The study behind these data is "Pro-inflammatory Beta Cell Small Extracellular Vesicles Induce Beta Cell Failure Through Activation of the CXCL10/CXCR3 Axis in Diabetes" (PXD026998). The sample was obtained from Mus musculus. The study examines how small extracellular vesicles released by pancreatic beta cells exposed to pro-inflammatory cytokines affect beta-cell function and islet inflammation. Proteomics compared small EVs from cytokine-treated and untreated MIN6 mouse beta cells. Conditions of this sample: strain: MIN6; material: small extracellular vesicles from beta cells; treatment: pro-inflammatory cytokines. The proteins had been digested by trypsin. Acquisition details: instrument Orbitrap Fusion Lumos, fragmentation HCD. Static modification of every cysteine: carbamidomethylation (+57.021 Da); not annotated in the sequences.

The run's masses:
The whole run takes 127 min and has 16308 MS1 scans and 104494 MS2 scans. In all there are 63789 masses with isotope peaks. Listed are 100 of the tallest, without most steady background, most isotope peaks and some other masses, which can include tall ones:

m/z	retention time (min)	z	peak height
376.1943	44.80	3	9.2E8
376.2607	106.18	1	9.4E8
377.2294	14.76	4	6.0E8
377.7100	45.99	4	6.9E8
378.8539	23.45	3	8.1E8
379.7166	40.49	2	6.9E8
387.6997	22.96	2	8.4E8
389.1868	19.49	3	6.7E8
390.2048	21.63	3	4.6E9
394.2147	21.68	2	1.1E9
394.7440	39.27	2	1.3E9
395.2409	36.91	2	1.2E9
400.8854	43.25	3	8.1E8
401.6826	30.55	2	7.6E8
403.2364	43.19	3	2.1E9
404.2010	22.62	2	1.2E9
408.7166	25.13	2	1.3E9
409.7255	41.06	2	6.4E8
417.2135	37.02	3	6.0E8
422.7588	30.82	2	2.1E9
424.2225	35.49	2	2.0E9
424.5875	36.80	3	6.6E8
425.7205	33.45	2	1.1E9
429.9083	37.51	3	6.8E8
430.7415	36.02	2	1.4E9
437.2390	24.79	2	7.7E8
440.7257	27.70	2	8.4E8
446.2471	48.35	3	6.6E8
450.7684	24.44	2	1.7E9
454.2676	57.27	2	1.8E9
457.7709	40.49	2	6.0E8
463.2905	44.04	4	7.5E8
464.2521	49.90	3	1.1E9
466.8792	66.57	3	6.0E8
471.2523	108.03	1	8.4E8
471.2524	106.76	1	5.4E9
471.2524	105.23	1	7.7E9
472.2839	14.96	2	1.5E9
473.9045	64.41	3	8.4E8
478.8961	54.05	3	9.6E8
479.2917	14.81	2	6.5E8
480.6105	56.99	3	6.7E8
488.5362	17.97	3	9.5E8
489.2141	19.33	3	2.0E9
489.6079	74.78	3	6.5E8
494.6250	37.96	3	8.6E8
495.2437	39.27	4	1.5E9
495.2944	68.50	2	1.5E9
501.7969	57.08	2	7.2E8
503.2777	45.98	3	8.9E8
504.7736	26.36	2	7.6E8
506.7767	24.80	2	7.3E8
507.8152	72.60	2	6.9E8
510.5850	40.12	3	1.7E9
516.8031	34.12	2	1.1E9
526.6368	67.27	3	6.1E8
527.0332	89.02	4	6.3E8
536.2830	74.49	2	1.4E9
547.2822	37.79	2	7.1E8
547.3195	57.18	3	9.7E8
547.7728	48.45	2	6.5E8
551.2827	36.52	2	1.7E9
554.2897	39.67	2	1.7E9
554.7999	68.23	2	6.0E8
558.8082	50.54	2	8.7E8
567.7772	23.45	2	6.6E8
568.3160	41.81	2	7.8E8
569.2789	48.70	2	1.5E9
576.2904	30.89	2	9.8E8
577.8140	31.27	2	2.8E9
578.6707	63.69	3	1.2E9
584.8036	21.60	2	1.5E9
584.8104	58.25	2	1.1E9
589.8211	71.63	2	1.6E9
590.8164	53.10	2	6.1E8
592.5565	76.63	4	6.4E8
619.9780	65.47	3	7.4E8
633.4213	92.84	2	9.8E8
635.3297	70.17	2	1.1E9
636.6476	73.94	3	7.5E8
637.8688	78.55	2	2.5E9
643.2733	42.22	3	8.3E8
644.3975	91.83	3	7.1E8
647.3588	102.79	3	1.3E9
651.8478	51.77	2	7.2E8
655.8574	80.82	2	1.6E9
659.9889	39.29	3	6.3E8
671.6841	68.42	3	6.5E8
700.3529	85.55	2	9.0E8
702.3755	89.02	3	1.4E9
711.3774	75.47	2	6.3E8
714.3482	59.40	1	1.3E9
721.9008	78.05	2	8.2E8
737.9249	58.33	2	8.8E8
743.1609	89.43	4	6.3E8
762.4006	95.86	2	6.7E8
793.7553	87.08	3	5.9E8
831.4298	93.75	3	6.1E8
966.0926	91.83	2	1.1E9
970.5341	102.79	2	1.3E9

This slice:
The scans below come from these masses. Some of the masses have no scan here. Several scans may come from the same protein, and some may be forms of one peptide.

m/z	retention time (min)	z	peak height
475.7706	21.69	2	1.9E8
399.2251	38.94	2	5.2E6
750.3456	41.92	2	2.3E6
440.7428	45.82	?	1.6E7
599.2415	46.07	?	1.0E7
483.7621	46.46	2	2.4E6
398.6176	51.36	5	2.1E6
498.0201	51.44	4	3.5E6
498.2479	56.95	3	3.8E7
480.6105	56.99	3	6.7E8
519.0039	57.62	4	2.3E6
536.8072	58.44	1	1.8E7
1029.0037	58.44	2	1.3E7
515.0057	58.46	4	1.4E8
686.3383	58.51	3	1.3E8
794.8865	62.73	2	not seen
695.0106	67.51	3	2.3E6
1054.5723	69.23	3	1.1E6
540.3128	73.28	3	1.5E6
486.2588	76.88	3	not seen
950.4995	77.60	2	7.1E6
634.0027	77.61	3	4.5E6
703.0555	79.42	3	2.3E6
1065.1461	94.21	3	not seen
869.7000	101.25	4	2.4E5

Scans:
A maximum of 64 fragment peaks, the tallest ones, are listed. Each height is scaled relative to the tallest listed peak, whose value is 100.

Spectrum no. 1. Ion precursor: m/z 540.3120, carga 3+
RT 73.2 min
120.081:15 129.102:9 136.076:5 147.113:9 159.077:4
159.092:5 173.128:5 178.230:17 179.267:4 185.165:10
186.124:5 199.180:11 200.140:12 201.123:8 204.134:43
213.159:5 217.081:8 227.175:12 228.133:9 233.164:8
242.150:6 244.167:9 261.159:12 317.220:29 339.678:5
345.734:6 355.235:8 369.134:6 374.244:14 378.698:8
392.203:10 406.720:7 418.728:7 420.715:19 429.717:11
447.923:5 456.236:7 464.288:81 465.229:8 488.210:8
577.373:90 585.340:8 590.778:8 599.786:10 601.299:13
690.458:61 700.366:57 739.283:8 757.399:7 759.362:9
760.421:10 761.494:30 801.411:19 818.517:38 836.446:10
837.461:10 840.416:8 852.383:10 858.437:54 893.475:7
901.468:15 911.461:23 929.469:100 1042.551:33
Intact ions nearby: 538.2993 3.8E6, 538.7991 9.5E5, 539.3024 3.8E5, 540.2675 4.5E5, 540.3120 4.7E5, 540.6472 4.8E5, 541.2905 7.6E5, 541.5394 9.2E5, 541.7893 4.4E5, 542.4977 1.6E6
Fragment matches: y1 = 147.113 | y2 = 204.134 | y3 = 317.220 | y4 = 464.288 | y5 = 577.373 | y6 = 690.458 | y6(2+) = 345.734 | y7 = 761.494 | y8 = 818.517 | y14(2+) = 760.421 | b2 = 213.159 | b5 = 585.340 | b6 = 700.366 | b7 = 801.411 | b8 = 858.437 | b8(2+) = 429.717 | b9 = 929.469 | b10 = 1042.551 | y1-18 = 129.102 | y2-18 = 186.124 | b7-18(2+) = 392.203 | b8-18 = 840.416 | b8-18(2+) = 420.715 | b9-18 = 911.461 | b9-18(2+) = 456.236 | a2 = 185.165 | internal TG = 159.077 | internal LL-28 = 199.180 | internal DT = 217.081 | internal LL = 227.175 | internal LF-28 = 233.164 | internal GAL = 242.150 | internal LF = 261.159 | internal GALL = 355.235 | internal LLF = 374.244 | internal RDTD = 488.210 | immonium F = 120.081
Putative peptide: VLRDTDTGALLFIGK, probability 0.99

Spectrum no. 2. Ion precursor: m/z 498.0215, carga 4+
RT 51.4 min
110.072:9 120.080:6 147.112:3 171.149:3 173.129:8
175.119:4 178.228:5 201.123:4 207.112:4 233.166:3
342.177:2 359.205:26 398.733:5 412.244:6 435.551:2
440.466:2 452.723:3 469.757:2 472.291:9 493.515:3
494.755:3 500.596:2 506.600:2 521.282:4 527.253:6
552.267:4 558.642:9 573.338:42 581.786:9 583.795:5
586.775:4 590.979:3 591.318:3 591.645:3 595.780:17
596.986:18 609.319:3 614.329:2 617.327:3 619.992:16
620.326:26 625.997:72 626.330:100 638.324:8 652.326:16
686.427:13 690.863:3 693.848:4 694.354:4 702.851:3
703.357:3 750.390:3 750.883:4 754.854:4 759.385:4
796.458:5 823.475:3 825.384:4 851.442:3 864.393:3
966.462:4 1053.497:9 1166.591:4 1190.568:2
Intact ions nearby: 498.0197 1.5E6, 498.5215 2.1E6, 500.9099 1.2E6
Fragment matches: y1 = 175.119 | y3 = 359.205 | y4 = 472.291 | y5 = 573.338 | y6 = 686.427 | y7 = 823.475 | y7(2+) = 412.244 | y8(2+) = 469.757 | y14(3+) = 558.642 | y15(3+) = 596.986 | y16(3+) = 625.997 | b2 = 201.123 | b7 = 851.442 | b10 = 1166.591 | b10(2+) = 583.795 | b11(2+) = 652.326 | b13(2+) = 759.385 | b13(3+) = 506.600 | y3-17 = 342.177 | b13-18(2+) = 750.390 | b13-17(2+) = 750.883 | a2 = 173.129 | precursor-18(4+) = 493.515 | immonium H = 110.072 | y16(3+) 13C = 626.330
Putative peptide: ISDLHRESIDHLTIPSR, probability 0.99
Source protein: Isoleucine--tRNA ligase, cytoplasmic (Iars1, Q8BU30)

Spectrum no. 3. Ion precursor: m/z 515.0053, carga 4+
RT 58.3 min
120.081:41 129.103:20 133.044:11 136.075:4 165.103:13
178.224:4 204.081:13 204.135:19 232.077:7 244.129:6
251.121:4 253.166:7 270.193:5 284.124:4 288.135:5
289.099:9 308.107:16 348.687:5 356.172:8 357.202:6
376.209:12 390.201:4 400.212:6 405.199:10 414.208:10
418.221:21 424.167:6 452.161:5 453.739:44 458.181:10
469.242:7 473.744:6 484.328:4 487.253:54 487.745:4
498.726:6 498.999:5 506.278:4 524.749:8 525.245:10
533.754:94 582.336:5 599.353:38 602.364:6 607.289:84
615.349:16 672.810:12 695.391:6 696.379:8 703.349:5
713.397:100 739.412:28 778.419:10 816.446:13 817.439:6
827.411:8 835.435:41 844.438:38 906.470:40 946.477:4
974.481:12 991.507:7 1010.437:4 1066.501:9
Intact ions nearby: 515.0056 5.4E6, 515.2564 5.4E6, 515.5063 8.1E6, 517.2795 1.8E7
Fragment matches: y2 = 204.135 | y4 = 390.201 | y5 = 487.253 | y5(2+) = 244.129 | y6 = 615.349 | y7 = 778.419 | y8 = 835.435 | y8(2+) = 418.221 | y9 = 906.470 | y9(2+) = 453.739 | y10 = 1066.501 | y10(2+) = 533.754 | y10(3+) = 356.172 | y11(2+) = 607.289 | y11(3+) = 405.199 | y12(2+) = 672.810 | b2 = 270.193 | b4 = 484.328 | b5 = 599.353 | b6 = 713.397 | b6(2+) = 357.202 | b7 = 844.438 | b8 = 991.507 | y1-18 = 129.103 | y5-18 = 469.242 | y10-18(2+) = 524.749 | y10-17(2+) = 525.245 | b2-17 = 253.166 | b6-18 = 695.391 | b6-17(2+) = 348.687 | b7-17 = 827.411 | b7-17(2+) = 414.208 | b8-17 = 974.481 | b8-17(2+) = 487.745 | a7 = 816.446 | internal CA-28 = 204.081 | internal CA = 232.077 | internal PGE = 284.124 | internal CAG = 289.099 | internal FC = 308.107 | internal CAGY = 452.161 | immonium F = 120.081 | immonium C(cam) = 133.044 | immonium Y = 136.075
Putative peptide: IRITDNMFCAGYKPGEGK, probability 0.99

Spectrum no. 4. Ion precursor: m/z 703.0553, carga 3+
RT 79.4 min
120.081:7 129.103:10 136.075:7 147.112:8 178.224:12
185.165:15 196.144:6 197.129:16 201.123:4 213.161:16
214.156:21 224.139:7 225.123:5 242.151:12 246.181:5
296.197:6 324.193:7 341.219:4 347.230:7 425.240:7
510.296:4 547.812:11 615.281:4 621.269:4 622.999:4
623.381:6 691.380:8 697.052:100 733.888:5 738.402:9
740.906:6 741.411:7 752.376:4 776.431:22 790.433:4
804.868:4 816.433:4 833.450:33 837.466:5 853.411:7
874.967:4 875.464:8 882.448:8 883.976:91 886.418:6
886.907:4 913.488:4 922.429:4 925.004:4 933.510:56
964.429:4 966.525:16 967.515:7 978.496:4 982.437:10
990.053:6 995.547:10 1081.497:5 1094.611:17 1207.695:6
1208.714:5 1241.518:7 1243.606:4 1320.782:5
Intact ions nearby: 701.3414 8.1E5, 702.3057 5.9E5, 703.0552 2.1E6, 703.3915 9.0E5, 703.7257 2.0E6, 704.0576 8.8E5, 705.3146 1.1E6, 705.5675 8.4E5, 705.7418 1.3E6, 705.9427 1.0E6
Fragment matches: y1 = 147.112 | y2 = 246.181 | y3 = 347.230 | y4 = 510.296 | y5 = 623.381 | y6 = 738.402 | y7 = 837.466 | y8 = 966.525 | y9 = 1094.611 | y9(2+) = 547.812 | y10 = 1207.695 | y11 = 1320.782 | y12(2+) = 740.906 | y13(2+) = 776.431 | y14(2+) = 833.450 | y15(2+) = 883.976 | y16(2+) = 933.510 | y17(2+) = 990.053 | b2 = 242.151 | b3 = 341.219 | y1-18 = 129.103 | y15-18(2+) = 874.967 | y15-17(2+) = 875.464 | y16-17(2+) = 925.004 | b2-18 = 224.139 | b2-17 = 225.123 | b3-17 = 324.193 | b4-17 = 425.240 | b8-18 = 882.448 | b9-18 = 995.547 | b13-18(2+) = 733.888 | b14-18(2+) = 790.433 | a2 = 214.156 | precursor-18(3+) = 697.052 | internal LV-28 = 185.165 | internal VT = 201.123 | internal LV = 213.161 | immonium Y = 136.075 | y12(2+) 13C = 741.411
Putative peptide: QLVTNACLIKEVDIYTVK, probability 0.99
Source protein: Protein arginine N-methyltransferase 1 (Prmt1, Q9JIF0)

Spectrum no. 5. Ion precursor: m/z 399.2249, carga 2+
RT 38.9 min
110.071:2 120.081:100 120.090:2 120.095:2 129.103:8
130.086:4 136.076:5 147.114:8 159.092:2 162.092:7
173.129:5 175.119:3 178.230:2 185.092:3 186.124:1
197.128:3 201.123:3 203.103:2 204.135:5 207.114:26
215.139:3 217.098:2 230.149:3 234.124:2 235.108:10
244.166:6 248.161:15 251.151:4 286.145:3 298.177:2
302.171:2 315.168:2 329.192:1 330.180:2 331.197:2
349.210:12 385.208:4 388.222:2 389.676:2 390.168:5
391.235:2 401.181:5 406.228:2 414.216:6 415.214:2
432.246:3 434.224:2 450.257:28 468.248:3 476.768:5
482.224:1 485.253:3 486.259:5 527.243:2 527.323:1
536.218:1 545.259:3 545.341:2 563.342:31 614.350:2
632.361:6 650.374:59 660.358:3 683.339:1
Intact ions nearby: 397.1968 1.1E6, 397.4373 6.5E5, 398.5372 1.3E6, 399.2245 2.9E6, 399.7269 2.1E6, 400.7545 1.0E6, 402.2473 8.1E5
Fragment matches: y1 = 147.114 | y2 = 248.161 | y3 = 349.210 | y4 = 450.257 | y5 = 563.342 | y6 = 650.374 | b2 = 235.108 | y1-18 = 129.103 | y1-17 = 130.086 | y2-18 = 230.149 | y3-18 = 331.197 | y4-18 = 432.246 | y6-18 = 632.361 | b2-18 = 217.098 | b3-18 = 330.180 | a2 = 207.114 | internal SI-28 = 173.129 | internal TT-18 = 185.092 | internal IT-18 = 197.128 | internal SI = 201.123 | internal TT = 203.103 | internal IT = 215.139 | internal SIT = 302.171 | immonium F = 120.081
Putative peptide: FSITTTK, probability 0.99

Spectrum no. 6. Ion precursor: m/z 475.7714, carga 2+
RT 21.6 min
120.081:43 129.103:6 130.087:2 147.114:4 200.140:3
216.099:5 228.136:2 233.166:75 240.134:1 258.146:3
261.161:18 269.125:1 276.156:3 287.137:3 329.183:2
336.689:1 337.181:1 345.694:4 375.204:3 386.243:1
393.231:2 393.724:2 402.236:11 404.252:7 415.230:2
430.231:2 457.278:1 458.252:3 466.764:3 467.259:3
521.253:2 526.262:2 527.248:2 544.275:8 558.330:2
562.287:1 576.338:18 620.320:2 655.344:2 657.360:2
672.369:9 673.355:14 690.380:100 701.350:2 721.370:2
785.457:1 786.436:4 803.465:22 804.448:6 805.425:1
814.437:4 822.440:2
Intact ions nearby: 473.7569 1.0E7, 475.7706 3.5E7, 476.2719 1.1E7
Fragment matches: y1 = 147.114 | y2 = 276.156 | y3 = 404.252 | y5 = 576.338 | y6 = 690.380 | y6(2+) = 345.694 | y7 = 803.465 | y7(2+) = 402.236 | b2 = 261.161 | b3 = 375.204 | y1-18 = 129.103 | y1-17 = 130.087 | y2-18 = 258.146 | y3-18 = 386.243 | y4-18 = 457.278 | y5-18 = 558.330 | y6-18 = 672.369 | y6-17 = 673.355 | y6-18(2+) = 336.689 | y6-17(2+) = 337.181 | y7-18 = 785.457 | y7-17 = 786.436 | y7-18(2+) = 393.231 | y7-17(2+) = 393.724 | a2 = 233.166 | precursor-18(2+) = 466.764 | precursor-17(2+) = 467.259 | internal AK = 200.140 | internal NT = 216.099 | internal LN = 228.136 | internal NTA-18 = 269.125 | internal NTA = 287.137 | internal LNT = 329.183 | internal NTAK = 415.230 | internal TAKE = 430.231 | immonium F = 120.081
Putative peptide: FLNTAKEK, probability 0.99

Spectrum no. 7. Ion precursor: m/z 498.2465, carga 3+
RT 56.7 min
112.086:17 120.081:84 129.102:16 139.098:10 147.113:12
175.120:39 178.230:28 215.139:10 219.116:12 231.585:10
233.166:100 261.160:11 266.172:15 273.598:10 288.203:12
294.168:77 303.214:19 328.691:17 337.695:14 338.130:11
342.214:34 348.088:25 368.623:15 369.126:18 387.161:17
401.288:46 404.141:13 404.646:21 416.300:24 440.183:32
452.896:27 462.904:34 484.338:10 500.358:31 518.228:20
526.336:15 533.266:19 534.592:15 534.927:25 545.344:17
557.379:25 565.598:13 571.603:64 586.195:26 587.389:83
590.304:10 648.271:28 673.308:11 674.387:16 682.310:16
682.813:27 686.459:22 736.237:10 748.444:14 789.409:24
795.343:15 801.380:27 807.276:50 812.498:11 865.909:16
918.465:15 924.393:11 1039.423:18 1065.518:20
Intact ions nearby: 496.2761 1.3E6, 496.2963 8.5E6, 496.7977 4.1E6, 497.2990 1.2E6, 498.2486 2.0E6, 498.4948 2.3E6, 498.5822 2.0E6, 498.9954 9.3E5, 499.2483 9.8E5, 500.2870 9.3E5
Fragment matches: y1 = 175.120 | y2 = 288.203 | y3 = 401.288 | y4 = 500.358 | y5 = 587.389 | y6 = 686.459 | b2 = 294.168 | b5 = 736.237 | b5(2+) = 368.623 | b6 = 807.276 | b6(2+) = 404.141 | a2 = 266.172 | immonium R-17 = 112.086
Putative peptide: RHPEYAVSVLLR with an iron(III) ion in place of three protons (+52.911 Da) (unlocalised), probability 0.90

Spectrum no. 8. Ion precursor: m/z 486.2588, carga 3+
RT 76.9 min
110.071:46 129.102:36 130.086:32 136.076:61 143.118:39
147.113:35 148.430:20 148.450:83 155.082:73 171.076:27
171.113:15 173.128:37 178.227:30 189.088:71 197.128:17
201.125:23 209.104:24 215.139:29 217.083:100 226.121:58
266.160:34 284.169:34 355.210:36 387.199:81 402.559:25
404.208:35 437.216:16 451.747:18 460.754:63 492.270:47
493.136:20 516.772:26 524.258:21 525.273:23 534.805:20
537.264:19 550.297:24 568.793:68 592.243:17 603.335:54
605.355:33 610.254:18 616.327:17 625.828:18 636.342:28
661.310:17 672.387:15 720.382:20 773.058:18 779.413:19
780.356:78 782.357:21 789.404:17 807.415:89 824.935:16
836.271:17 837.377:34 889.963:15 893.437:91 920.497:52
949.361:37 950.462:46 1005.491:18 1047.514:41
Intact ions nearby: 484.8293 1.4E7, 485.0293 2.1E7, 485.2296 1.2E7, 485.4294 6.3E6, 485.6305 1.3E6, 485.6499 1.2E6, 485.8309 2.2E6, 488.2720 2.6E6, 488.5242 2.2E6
Fragment matches: none
Putative peptide: unknown

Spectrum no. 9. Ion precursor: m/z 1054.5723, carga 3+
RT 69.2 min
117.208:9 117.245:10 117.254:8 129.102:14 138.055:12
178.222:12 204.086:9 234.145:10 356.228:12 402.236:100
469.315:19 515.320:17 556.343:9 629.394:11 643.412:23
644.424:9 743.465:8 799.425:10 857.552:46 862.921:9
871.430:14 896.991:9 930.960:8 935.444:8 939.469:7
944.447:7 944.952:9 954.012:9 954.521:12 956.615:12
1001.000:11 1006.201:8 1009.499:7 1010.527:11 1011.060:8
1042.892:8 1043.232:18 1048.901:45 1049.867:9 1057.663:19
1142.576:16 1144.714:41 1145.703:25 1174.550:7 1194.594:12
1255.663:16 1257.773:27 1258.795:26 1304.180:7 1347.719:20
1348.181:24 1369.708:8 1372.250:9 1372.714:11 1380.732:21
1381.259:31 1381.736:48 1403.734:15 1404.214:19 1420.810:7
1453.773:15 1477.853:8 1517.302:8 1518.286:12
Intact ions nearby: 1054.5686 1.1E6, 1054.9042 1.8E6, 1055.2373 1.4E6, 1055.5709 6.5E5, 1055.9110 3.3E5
Fragment matches: y2 = 234.145 | y4 = 402.236 | y5 = 515.320 | y6 = 643.412 | y8 = 857.552 | y9 = 956.615 | y10 = 1057.663 | y11 = 1144.714 | y12 = 1257.773 | y12(2+) = 629.394 | y14 = 1477.853 | y17(2+) = 896.991 | y18(2+) = 954.012 | y26(2+) = 1403.734 | y28(2+) = 1517.302 | b3 = 356.228 | b4 = 469.315 | b5 = 556.343 | b7 = 799.425 | b10 = 1142.576 | b11 = 1255.663 | b12 = 1369.708 | b16(2+) = 871.430 | b18(2+) = 1009.499 | b25(2+) = 1380.732 | y1-18 = 129.102 | b16-17(2+) = 862.921 | b17-17(2+) = 944.447 | b18-17(2+) = 1001.000 | b22-18(2+) = 1194.594 | precursor-17(3+) = 1048.901 | b17-17(2+) 13C = 944.952 | y18(2+) 13C = 954.521
Putative peptide: KQVLSNENTQLNSNNGYLSTVTIKIPASK, probability 0.99

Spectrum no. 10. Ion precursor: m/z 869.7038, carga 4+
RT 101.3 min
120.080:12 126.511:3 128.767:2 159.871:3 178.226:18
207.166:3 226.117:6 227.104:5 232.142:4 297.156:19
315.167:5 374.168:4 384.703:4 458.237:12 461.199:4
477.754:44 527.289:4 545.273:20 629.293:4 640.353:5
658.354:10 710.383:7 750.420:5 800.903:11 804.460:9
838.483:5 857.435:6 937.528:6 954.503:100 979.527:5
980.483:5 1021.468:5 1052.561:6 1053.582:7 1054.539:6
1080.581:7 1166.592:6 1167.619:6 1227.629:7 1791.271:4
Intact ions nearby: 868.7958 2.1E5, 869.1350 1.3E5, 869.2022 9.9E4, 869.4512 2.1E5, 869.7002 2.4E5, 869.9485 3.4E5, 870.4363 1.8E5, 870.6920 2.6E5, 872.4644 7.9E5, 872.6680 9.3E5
Fragment matches: none
Putative peptide: unknown

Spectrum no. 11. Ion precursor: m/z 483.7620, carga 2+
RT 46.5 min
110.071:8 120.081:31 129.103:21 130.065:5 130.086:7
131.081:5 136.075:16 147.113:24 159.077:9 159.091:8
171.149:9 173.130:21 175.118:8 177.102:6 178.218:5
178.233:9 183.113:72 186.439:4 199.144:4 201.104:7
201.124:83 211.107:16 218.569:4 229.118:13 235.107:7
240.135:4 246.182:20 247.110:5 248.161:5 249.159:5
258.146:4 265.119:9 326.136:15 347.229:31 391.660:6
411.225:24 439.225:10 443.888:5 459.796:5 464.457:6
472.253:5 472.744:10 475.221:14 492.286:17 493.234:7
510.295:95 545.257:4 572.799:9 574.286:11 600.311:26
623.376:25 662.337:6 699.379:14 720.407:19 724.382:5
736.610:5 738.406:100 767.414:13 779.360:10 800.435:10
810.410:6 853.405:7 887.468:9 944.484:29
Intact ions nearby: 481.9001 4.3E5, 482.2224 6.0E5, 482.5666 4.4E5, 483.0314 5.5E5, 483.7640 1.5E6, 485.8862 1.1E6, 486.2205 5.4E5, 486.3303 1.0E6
Compared with scan 4, this peptide measures about 1140.63 Da lighter. Recurring here: that scan's y1, y2, y3, y4, y5 and y6.
Fragment matches: y1 = 147.113 | y2 = 246.182 | y3 = 347.229 | y4 = 510.295 | y5 = 623.376 | y6 = 738.406 | b2 = 229.118 | y1-18 = 129.103 | y1-17 = 130.086 | y4-18 = 492.286 | b2-18 = 211.107 | b3-18 = 326.136 | b4-18 = 439.225 | a2 = 201.124 | internal YT-18 = 247.110 | internal YT = 265.119 | internal DIYT = 493.234 | immonium Y = 136.075
Putative peptide: EVDIYTVK, probability 0.99
Source protein: Protein arginine N-methyltransferase 1 (Prmt1, Q9JIF0) (or a close relative)

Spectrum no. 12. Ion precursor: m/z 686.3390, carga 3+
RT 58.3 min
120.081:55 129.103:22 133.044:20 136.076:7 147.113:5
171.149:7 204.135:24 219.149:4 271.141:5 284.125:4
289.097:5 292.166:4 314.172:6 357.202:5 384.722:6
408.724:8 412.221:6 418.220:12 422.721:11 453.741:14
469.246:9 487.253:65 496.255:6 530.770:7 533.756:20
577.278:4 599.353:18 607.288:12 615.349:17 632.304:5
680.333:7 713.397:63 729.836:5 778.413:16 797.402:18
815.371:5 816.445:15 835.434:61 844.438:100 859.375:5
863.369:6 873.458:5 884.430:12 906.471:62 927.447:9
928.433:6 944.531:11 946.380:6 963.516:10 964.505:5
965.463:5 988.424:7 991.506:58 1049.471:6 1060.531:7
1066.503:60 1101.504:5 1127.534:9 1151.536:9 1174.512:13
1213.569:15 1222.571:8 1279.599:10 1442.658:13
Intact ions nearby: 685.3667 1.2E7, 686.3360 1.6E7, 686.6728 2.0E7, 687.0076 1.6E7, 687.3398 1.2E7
Same neutral mass as scan 3, at another charge and at about the same time. Recurring here: scan 3's y7, y8, y8(2+), y9, y9(2+), y10, y10(2+) and y11(2+).
Fragment matches: y1 = 147.113 | y2 = 204.135 | y5 = 487.253 | y6 = 615.349 | y7 = 778.413 | y8 = 835.434 | y8(2+) = 418.220 | y9 = 906.471 | y9(2+) = 453.741 | y10 = 1066.503 | y10(2+) = 533.756 | y11 = 1213.569 | y11(2+) = 607.288 | y13(2+) = 729.836 | b5 = 599.353 | b6 = 713.397 | b6(2+) = 357.202 | b7 = 844.438 | b7(2+) = 422.721 | b8 = 991.506 | b8(2+) = 496.255 | b9 = 1151.536 | b10 = 1222.571 | b11 = 1279.599 | b12 = 1442.658 | b16(2+) = 927.447 | y1-18 = 129.103 | y5-18 = 469.246 | y10-17 = 1049.471 | a7 = 816.445 | a8 = 963.516 | precursor-18(3+) = 680.333 | internal PGE = 284.125 | internal CAG = 289.097 | internal YK = 292.166 | internal KPGE = 412.221 | immonium F = 120.081 | immonium C(cam) = 133.044 | immonium Y = 136.076
Putative peptide: IRITDNMFCAGYKPGEGK, probability 0.99

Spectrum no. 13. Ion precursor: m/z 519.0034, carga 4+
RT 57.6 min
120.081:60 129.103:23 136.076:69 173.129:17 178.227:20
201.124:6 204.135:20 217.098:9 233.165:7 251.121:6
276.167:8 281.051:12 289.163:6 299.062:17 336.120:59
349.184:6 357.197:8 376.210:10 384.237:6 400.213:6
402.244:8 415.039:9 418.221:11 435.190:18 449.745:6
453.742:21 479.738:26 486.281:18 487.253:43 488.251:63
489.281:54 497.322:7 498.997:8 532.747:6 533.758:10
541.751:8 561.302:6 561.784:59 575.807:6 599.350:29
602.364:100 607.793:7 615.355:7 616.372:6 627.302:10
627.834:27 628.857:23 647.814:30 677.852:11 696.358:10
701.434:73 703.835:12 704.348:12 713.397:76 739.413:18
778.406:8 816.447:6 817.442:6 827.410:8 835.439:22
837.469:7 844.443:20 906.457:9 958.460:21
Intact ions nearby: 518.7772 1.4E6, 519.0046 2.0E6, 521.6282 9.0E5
Compared with scan 12, this peptide measures about 15.99 Da heavier. Recurring here: that scan's y5, y6, y7, y8, y8(2+), y9, y9(2+) and y10(2+).
Fragment matches: y2 = 204.135 | y5 = 487.253 | y6 = 615.355 | y7 = 778.406 | y8 = 835.439 | y8(2+) = 418.221 | y9 = 906.457 | y9(2+) = 453.742 | y10(2+) = 533.758 | b5 = 599.350 | b6 = 713.397 | b6(2+) = 357.197 | y1-18 = 129.103 | b6-17 = 696.358 | immonium F = 120.081 | immonium Y = 136.076
Putative peptide: IRITDNM[+15.9949]FCAGYKPGEGK, probability 0.99
Probable co-eluting peptide: DGYVLSLNR/2 at m/z 518.78, with y2 = 289.163 | b3 = 336.120 | y3 = 402.244 | b4 = 435.190 | y4 = 489.281 | y5 = 602.364 | y6 = 701.434

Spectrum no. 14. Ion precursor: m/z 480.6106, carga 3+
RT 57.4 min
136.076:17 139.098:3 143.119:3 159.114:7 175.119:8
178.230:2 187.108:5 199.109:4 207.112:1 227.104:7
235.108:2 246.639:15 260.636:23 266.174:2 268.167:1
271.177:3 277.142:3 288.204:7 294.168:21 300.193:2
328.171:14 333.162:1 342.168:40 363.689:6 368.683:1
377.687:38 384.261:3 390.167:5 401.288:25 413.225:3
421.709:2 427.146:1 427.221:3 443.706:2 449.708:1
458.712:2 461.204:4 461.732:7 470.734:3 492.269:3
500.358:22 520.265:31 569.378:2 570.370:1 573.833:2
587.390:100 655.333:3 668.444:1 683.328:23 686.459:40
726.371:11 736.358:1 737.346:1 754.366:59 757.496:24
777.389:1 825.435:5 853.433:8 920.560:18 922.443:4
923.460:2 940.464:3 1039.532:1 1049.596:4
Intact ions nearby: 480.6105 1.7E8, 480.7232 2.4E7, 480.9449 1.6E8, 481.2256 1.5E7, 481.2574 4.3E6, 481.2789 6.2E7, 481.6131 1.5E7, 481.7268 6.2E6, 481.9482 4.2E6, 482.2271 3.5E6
Against scan 7, this peptide measures about 52.91 Da lighter. Recurring here: that scan's b2, y1, y2, y3, y4, y5 and y6. Shifted by that mass, divided by the ion's charge: scan 7's b5 to 683.328, b5(2+) to 342.168, b6 to 754.366, b6(2+) to 377.687.
Fragment matches: y1 = 175.119 | y2 = 288.204 | y3 = 401.288 | y4 = 500.358 | y5 = 587.390 | y6 = 686.459 | y7 = 757.496 | y8 = 920.560 | y9 = 1049.596 | y10(2+) = 573.833 | b2 = 294.168 | b4 = 520.265 | b4(2+) = 260.636 | b5 = 683.328 | b5(2+) = 342.168 | b6 = 754.366 | b6(2+) = 377.687 | b7 = 853.433 | b7(2+) = 427.221 | b8 = 940.464 | b8(2+) = 470.734 | b9 = 1039.532 | y2-17 = 271.177 | y3-17 = 384.261 | y5-18 = 569.378 | y6-18 = 668.444 | b2-17 = 277.142 | b3-18(2+) = 187.108 | b5-18(2+) = 333.162 | b6-18 = 736.358 | b6-17 = 737.346 | b6-18(2+) = 368.683 | b8-18(2+) = 461.732 | a2 = 266.174 | a4 = 492.269 | a5 = 655.333 | a6 = 726.371 | a7 = 825.435 | internal PE-28 = 199.109 | internal YA-28 = 207.112 | internal PE = 227.104 | internal YA = 235.108 | internal SVL = 300.193 | internal PEY = 390.167 | internal PEYA = 461.204 | immonium Y = 136.076
Putative peptide: RHPEYAVSVLLR, probability 0.99

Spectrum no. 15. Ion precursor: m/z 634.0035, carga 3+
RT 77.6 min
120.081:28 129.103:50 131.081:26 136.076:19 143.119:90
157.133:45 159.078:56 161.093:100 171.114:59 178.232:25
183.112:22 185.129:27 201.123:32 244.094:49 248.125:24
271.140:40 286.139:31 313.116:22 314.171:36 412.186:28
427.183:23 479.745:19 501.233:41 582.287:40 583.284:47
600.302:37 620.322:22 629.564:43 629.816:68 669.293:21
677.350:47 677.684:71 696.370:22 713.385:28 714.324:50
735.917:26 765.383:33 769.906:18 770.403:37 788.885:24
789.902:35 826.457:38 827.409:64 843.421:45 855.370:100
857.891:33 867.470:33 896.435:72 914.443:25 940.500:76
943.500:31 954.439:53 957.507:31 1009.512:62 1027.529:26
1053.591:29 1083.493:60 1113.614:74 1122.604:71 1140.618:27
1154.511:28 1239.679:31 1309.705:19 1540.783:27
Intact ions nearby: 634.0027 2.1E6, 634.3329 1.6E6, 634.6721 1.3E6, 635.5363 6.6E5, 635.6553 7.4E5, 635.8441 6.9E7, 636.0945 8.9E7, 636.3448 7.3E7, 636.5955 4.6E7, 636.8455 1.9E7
Fragment matches: y2 = 161.093 | y3 = 248.125 | b2 = 171.114 | b3 = 286.139 | b5 = 501.233 | b6 = 600.302 | b7 = 713.385 | b9 = 957.507 | b10 = 1113.614 | b14(2+) = 770.403 | b6-18 = 582.287 | a2 = 143.119 | internal AEL = 314.171 | internal PEAE = 427.183
Putative peptide: AVDQSVLLMRPEAELSAA, probability 0.99

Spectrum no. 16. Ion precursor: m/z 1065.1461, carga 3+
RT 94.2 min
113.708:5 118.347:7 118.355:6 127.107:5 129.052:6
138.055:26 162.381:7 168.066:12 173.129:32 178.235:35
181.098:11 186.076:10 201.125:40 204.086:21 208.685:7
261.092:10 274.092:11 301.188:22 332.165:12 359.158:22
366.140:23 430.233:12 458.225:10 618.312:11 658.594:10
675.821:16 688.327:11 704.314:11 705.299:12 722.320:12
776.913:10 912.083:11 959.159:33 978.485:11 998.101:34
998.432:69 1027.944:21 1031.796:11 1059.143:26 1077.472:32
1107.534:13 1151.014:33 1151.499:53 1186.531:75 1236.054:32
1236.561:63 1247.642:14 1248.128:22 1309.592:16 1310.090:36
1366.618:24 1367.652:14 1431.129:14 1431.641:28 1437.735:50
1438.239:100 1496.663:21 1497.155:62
Fragment matches: none
Putative peptide: not identified

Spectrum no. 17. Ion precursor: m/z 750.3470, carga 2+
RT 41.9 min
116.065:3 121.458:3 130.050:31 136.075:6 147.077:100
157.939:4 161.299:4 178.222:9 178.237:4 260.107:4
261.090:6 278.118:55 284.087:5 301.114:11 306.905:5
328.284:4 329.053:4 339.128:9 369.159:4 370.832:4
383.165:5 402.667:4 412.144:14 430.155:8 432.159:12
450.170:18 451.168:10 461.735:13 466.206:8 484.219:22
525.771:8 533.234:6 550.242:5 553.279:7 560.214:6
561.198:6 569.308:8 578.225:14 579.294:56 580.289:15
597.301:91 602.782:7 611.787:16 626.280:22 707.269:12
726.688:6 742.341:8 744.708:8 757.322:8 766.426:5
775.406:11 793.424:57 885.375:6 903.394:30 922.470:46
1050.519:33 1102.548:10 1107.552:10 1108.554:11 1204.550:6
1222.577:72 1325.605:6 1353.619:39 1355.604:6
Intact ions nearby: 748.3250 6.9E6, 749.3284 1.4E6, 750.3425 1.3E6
Fragment matches: y1 = 147.077 | y2 = 278.118 | y4 = 450.170 | y5 = 578.225 | y6 = 707.269 | y8 = 903.394 | y12 = 1355.604 | b4 = 383.165 | b5 = 484.219 | b6 = 597.301 | b8 = 793.424 | b9 = 922.470 | b9(2+) = 461.735 | b10 = 1050.519 | b10(2+) = 525.771 | b11 = 1107.552 | b12 = 1222.577 | b12(2+) = 611.787 | b13 = 1353.619 | y1-17 = 130.050 | y2-18 = 260.107 | y2-17 = 261.090 | y4-18 = 432.159 | y5-18 = 560.214 | y5-17 = 561.198 | y8-18 = 885.375 | b5-18 = 466.206 | b6-18 = 579.294 | b8-18 = 775.406 | b12-18 = 1204.550 | b12-18(2+) = 602.782 | a6 = 569.308 | internal QGD = 301.114 | internal EQGD = 430.155 | internal PVEQGD = 626.280 | b11 13C = 1108.554
Putative peptide: SGTHTLPVEQGDMQ, probability 0.99

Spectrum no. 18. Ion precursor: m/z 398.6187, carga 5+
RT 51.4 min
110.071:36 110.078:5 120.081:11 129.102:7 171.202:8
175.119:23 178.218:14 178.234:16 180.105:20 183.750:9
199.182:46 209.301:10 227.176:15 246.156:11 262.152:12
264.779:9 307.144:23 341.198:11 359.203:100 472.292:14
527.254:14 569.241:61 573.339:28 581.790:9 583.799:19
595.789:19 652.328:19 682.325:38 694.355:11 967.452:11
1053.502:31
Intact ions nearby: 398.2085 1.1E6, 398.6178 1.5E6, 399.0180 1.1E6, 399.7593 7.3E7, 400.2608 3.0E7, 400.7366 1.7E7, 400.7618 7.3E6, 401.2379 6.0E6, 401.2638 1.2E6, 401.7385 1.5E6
Same neutral mass as scan 2, in a different charge state and at about the same time. Recurring here: scan 2's b10(2+), b11(2+), y1, y3, y4 and y5.
Fragment matches: y1 = 175.119 | y2 = 262.152 | y3 = 359.203 | y3(2+) = 180.105 | y4 = 472.292 | y5 = 573.339 | b10(2+) = 583.799 | b11(2+) = 652.328 | y3-18 = 341.198 | immonium H = 110.071
Putative peptide: ISDLHRESIDHLTIPSR, probability 0.90
Source protein: Isoleucine--tRNA ligase, cytoplasmic (Iars1, Q8BU30)

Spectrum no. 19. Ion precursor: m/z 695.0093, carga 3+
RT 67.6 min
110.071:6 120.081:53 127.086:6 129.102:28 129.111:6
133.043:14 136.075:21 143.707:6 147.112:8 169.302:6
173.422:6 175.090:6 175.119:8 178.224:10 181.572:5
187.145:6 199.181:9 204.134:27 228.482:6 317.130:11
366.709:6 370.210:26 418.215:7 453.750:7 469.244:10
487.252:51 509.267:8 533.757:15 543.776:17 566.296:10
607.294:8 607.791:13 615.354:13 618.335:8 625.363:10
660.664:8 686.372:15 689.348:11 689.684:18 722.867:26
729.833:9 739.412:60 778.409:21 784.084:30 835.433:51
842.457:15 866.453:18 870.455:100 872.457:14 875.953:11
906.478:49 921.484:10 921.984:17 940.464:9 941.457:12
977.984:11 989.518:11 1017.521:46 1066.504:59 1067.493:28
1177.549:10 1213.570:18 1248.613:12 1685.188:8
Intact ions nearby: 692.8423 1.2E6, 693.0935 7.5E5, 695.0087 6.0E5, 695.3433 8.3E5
Compared with scan 12, this peptide measures about 26.01 Da heavier. The peaks in common include scan 12's y8, y8(2+), y9, y10, y10(2+), y11, y11(2+) and y13(2+). Moved by the same mass, divided by the ion's charge: scan 12's b5 to 625.363, b6 to 739.412, b6(2+) to 370.210, b7 to 870.455, b8 to 1017.521.
Fragment matches: y1 = 147.112 | y2 = 204.134 | y5 = 487.252 | y6 = 615.354 | y7 = 778.409 | y8 = 835.433 | y8(2+) = 418.215 | y9 = 906.478 | y10 = 1066.504 | y10(2+) = 533.757 | y11 = 1213.570 | y11(2+) = 607.294 | y13(2+) = 729.833 | b5 = 625.363 | b6 = 739.412 | b6(2+) = 370.210 | b7 = 870.455 | b8 = 1017.521 | b8(2+) = 509.267 | b9 = 1177.549 | y1-18 = 129.102 | y5-18 = 469.244 | a7 = 842.457 | immonium F = 120.081 | immonium C(cam) = 133.043 | immonium Y = 136.075
Putative peptide: [+26.0157]-IRITDNMFCAGYKPGEGK, probability 0.60

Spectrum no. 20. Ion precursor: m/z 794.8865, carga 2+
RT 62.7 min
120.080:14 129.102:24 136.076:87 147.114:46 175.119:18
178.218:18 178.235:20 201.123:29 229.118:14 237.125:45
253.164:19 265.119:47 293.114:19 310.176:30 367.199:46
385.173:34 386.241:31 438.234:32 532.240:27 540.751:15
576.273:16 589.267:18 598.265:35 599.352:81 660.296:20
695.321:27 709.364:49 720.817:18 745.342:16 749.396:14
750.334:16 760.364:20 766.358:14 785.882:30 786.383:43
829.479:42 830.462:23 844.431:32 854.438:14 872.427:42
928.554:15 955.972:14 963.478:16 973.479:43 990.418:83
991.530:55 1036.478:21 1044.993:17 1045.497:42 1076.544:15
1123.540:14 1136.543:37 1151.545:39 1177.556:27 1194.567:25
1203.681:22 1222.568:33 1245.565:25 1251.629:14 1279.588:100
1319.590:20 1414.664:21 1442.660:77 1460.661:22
Compared with scan 3, the neutral mass is about 468.23 Da lighter. Recurring here: scan 3's b5 and b7. Shifted by that mass: scan 3's y6 to 147.114 (y1 here), y7 to 310.176 (y2 here), y8 to 367.199 (y3 here), y9 to 438.234 (y4 here), y10 to 598.265 (y5 here).
Fragment matches: y1 = 147.114 | y2 = 310.176 | y3 = 367.199 | y4 = 438.234 | y5 = 598.265 | y6 = 745.342 | y8 = 990.418 | y11 = 1319.590 | y11(2+) = 660.296 | b5 = 599.352 | b7 = 844.431 | b9 = 1151.545 | b9(2+) = 576.273 | b10 = 1222.568 | b11 = 1279.588 | b12 = 1442.660 | y1-18 = 129.102 | b2-17 = 253.164 | b8-18 = 973.479 | a9 = 1123.540 | a12 = 1414.664 | precursor-18(2+) = 785.882 | precursor-17(2+) = 786.383 | immonium F = 120.080 | immonium Y = 136.076
Putative peptide: IRITDNMFCAGYK, probability 0.99

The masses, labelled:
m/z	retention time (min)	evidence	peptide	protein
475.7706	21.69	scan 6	FLNTAKEK	-
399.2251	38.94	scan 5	FSITTTK	-
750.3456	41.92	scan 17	SGTHTLPVEQGDMQ	-
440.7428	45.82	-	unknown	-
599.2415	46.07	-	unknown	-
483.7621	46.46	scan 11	EVDIYTVK	Prmt1 (or a close relative)
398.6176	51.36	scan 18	ISDLHRESIDHLTIPSR	Iars1
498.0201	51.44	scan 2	ISDLHRESIDHLTIPSR	Iars1
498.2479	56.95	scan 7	RHPEYAVSVLLR with an iron(III) ion in place of three protons (+52.911 Da); the site is not settled	-
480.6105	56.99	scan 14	RHPEYAVSVLLR	-
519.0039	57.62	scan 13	IRITDNM[+15.9949]FCAGYKPGEGK	-
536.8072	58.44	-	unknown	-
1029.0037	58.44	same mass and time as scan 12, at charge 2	IRITDNMFCAGYKPGEGK	-
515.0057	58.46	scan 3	IRITDNMFCAGYKPGEGK	-
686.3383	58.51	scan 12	IRITDNMFCAGYKPGEGK	-
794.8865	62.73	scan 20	IRITDNMFCAGYK	-
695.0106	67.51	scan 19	[+26.0157]-IRITDNMFCAGYKPGEGK (uncertain)	-
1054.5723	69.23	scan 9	KQVLSNENTQLNSNNGYLSTVTIKIPASK	-
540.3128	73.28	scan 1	VLRDTDTGALLFIGK	-
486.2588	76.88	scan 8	unknown	-
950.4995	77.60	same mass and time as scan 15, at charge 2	AVDQSVLLMRPEAELSAA	-
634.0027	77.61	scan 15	AVDQSVLLMRPEAELSAA	-
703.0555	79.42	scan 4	QLVTNACLIKEVDIYTVK	Prmt1
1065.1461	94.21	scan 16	unknown	-
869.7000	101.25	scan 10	unknown	-

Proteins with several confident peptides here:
- Scans 4 and 11: 2 peptides of Protein arginine N-methyltransferase 1 (Prmt1, Q9JIF0). These scans cover residues 244-261 of its 371 residues. 1 of the peptides could also come from a close relative.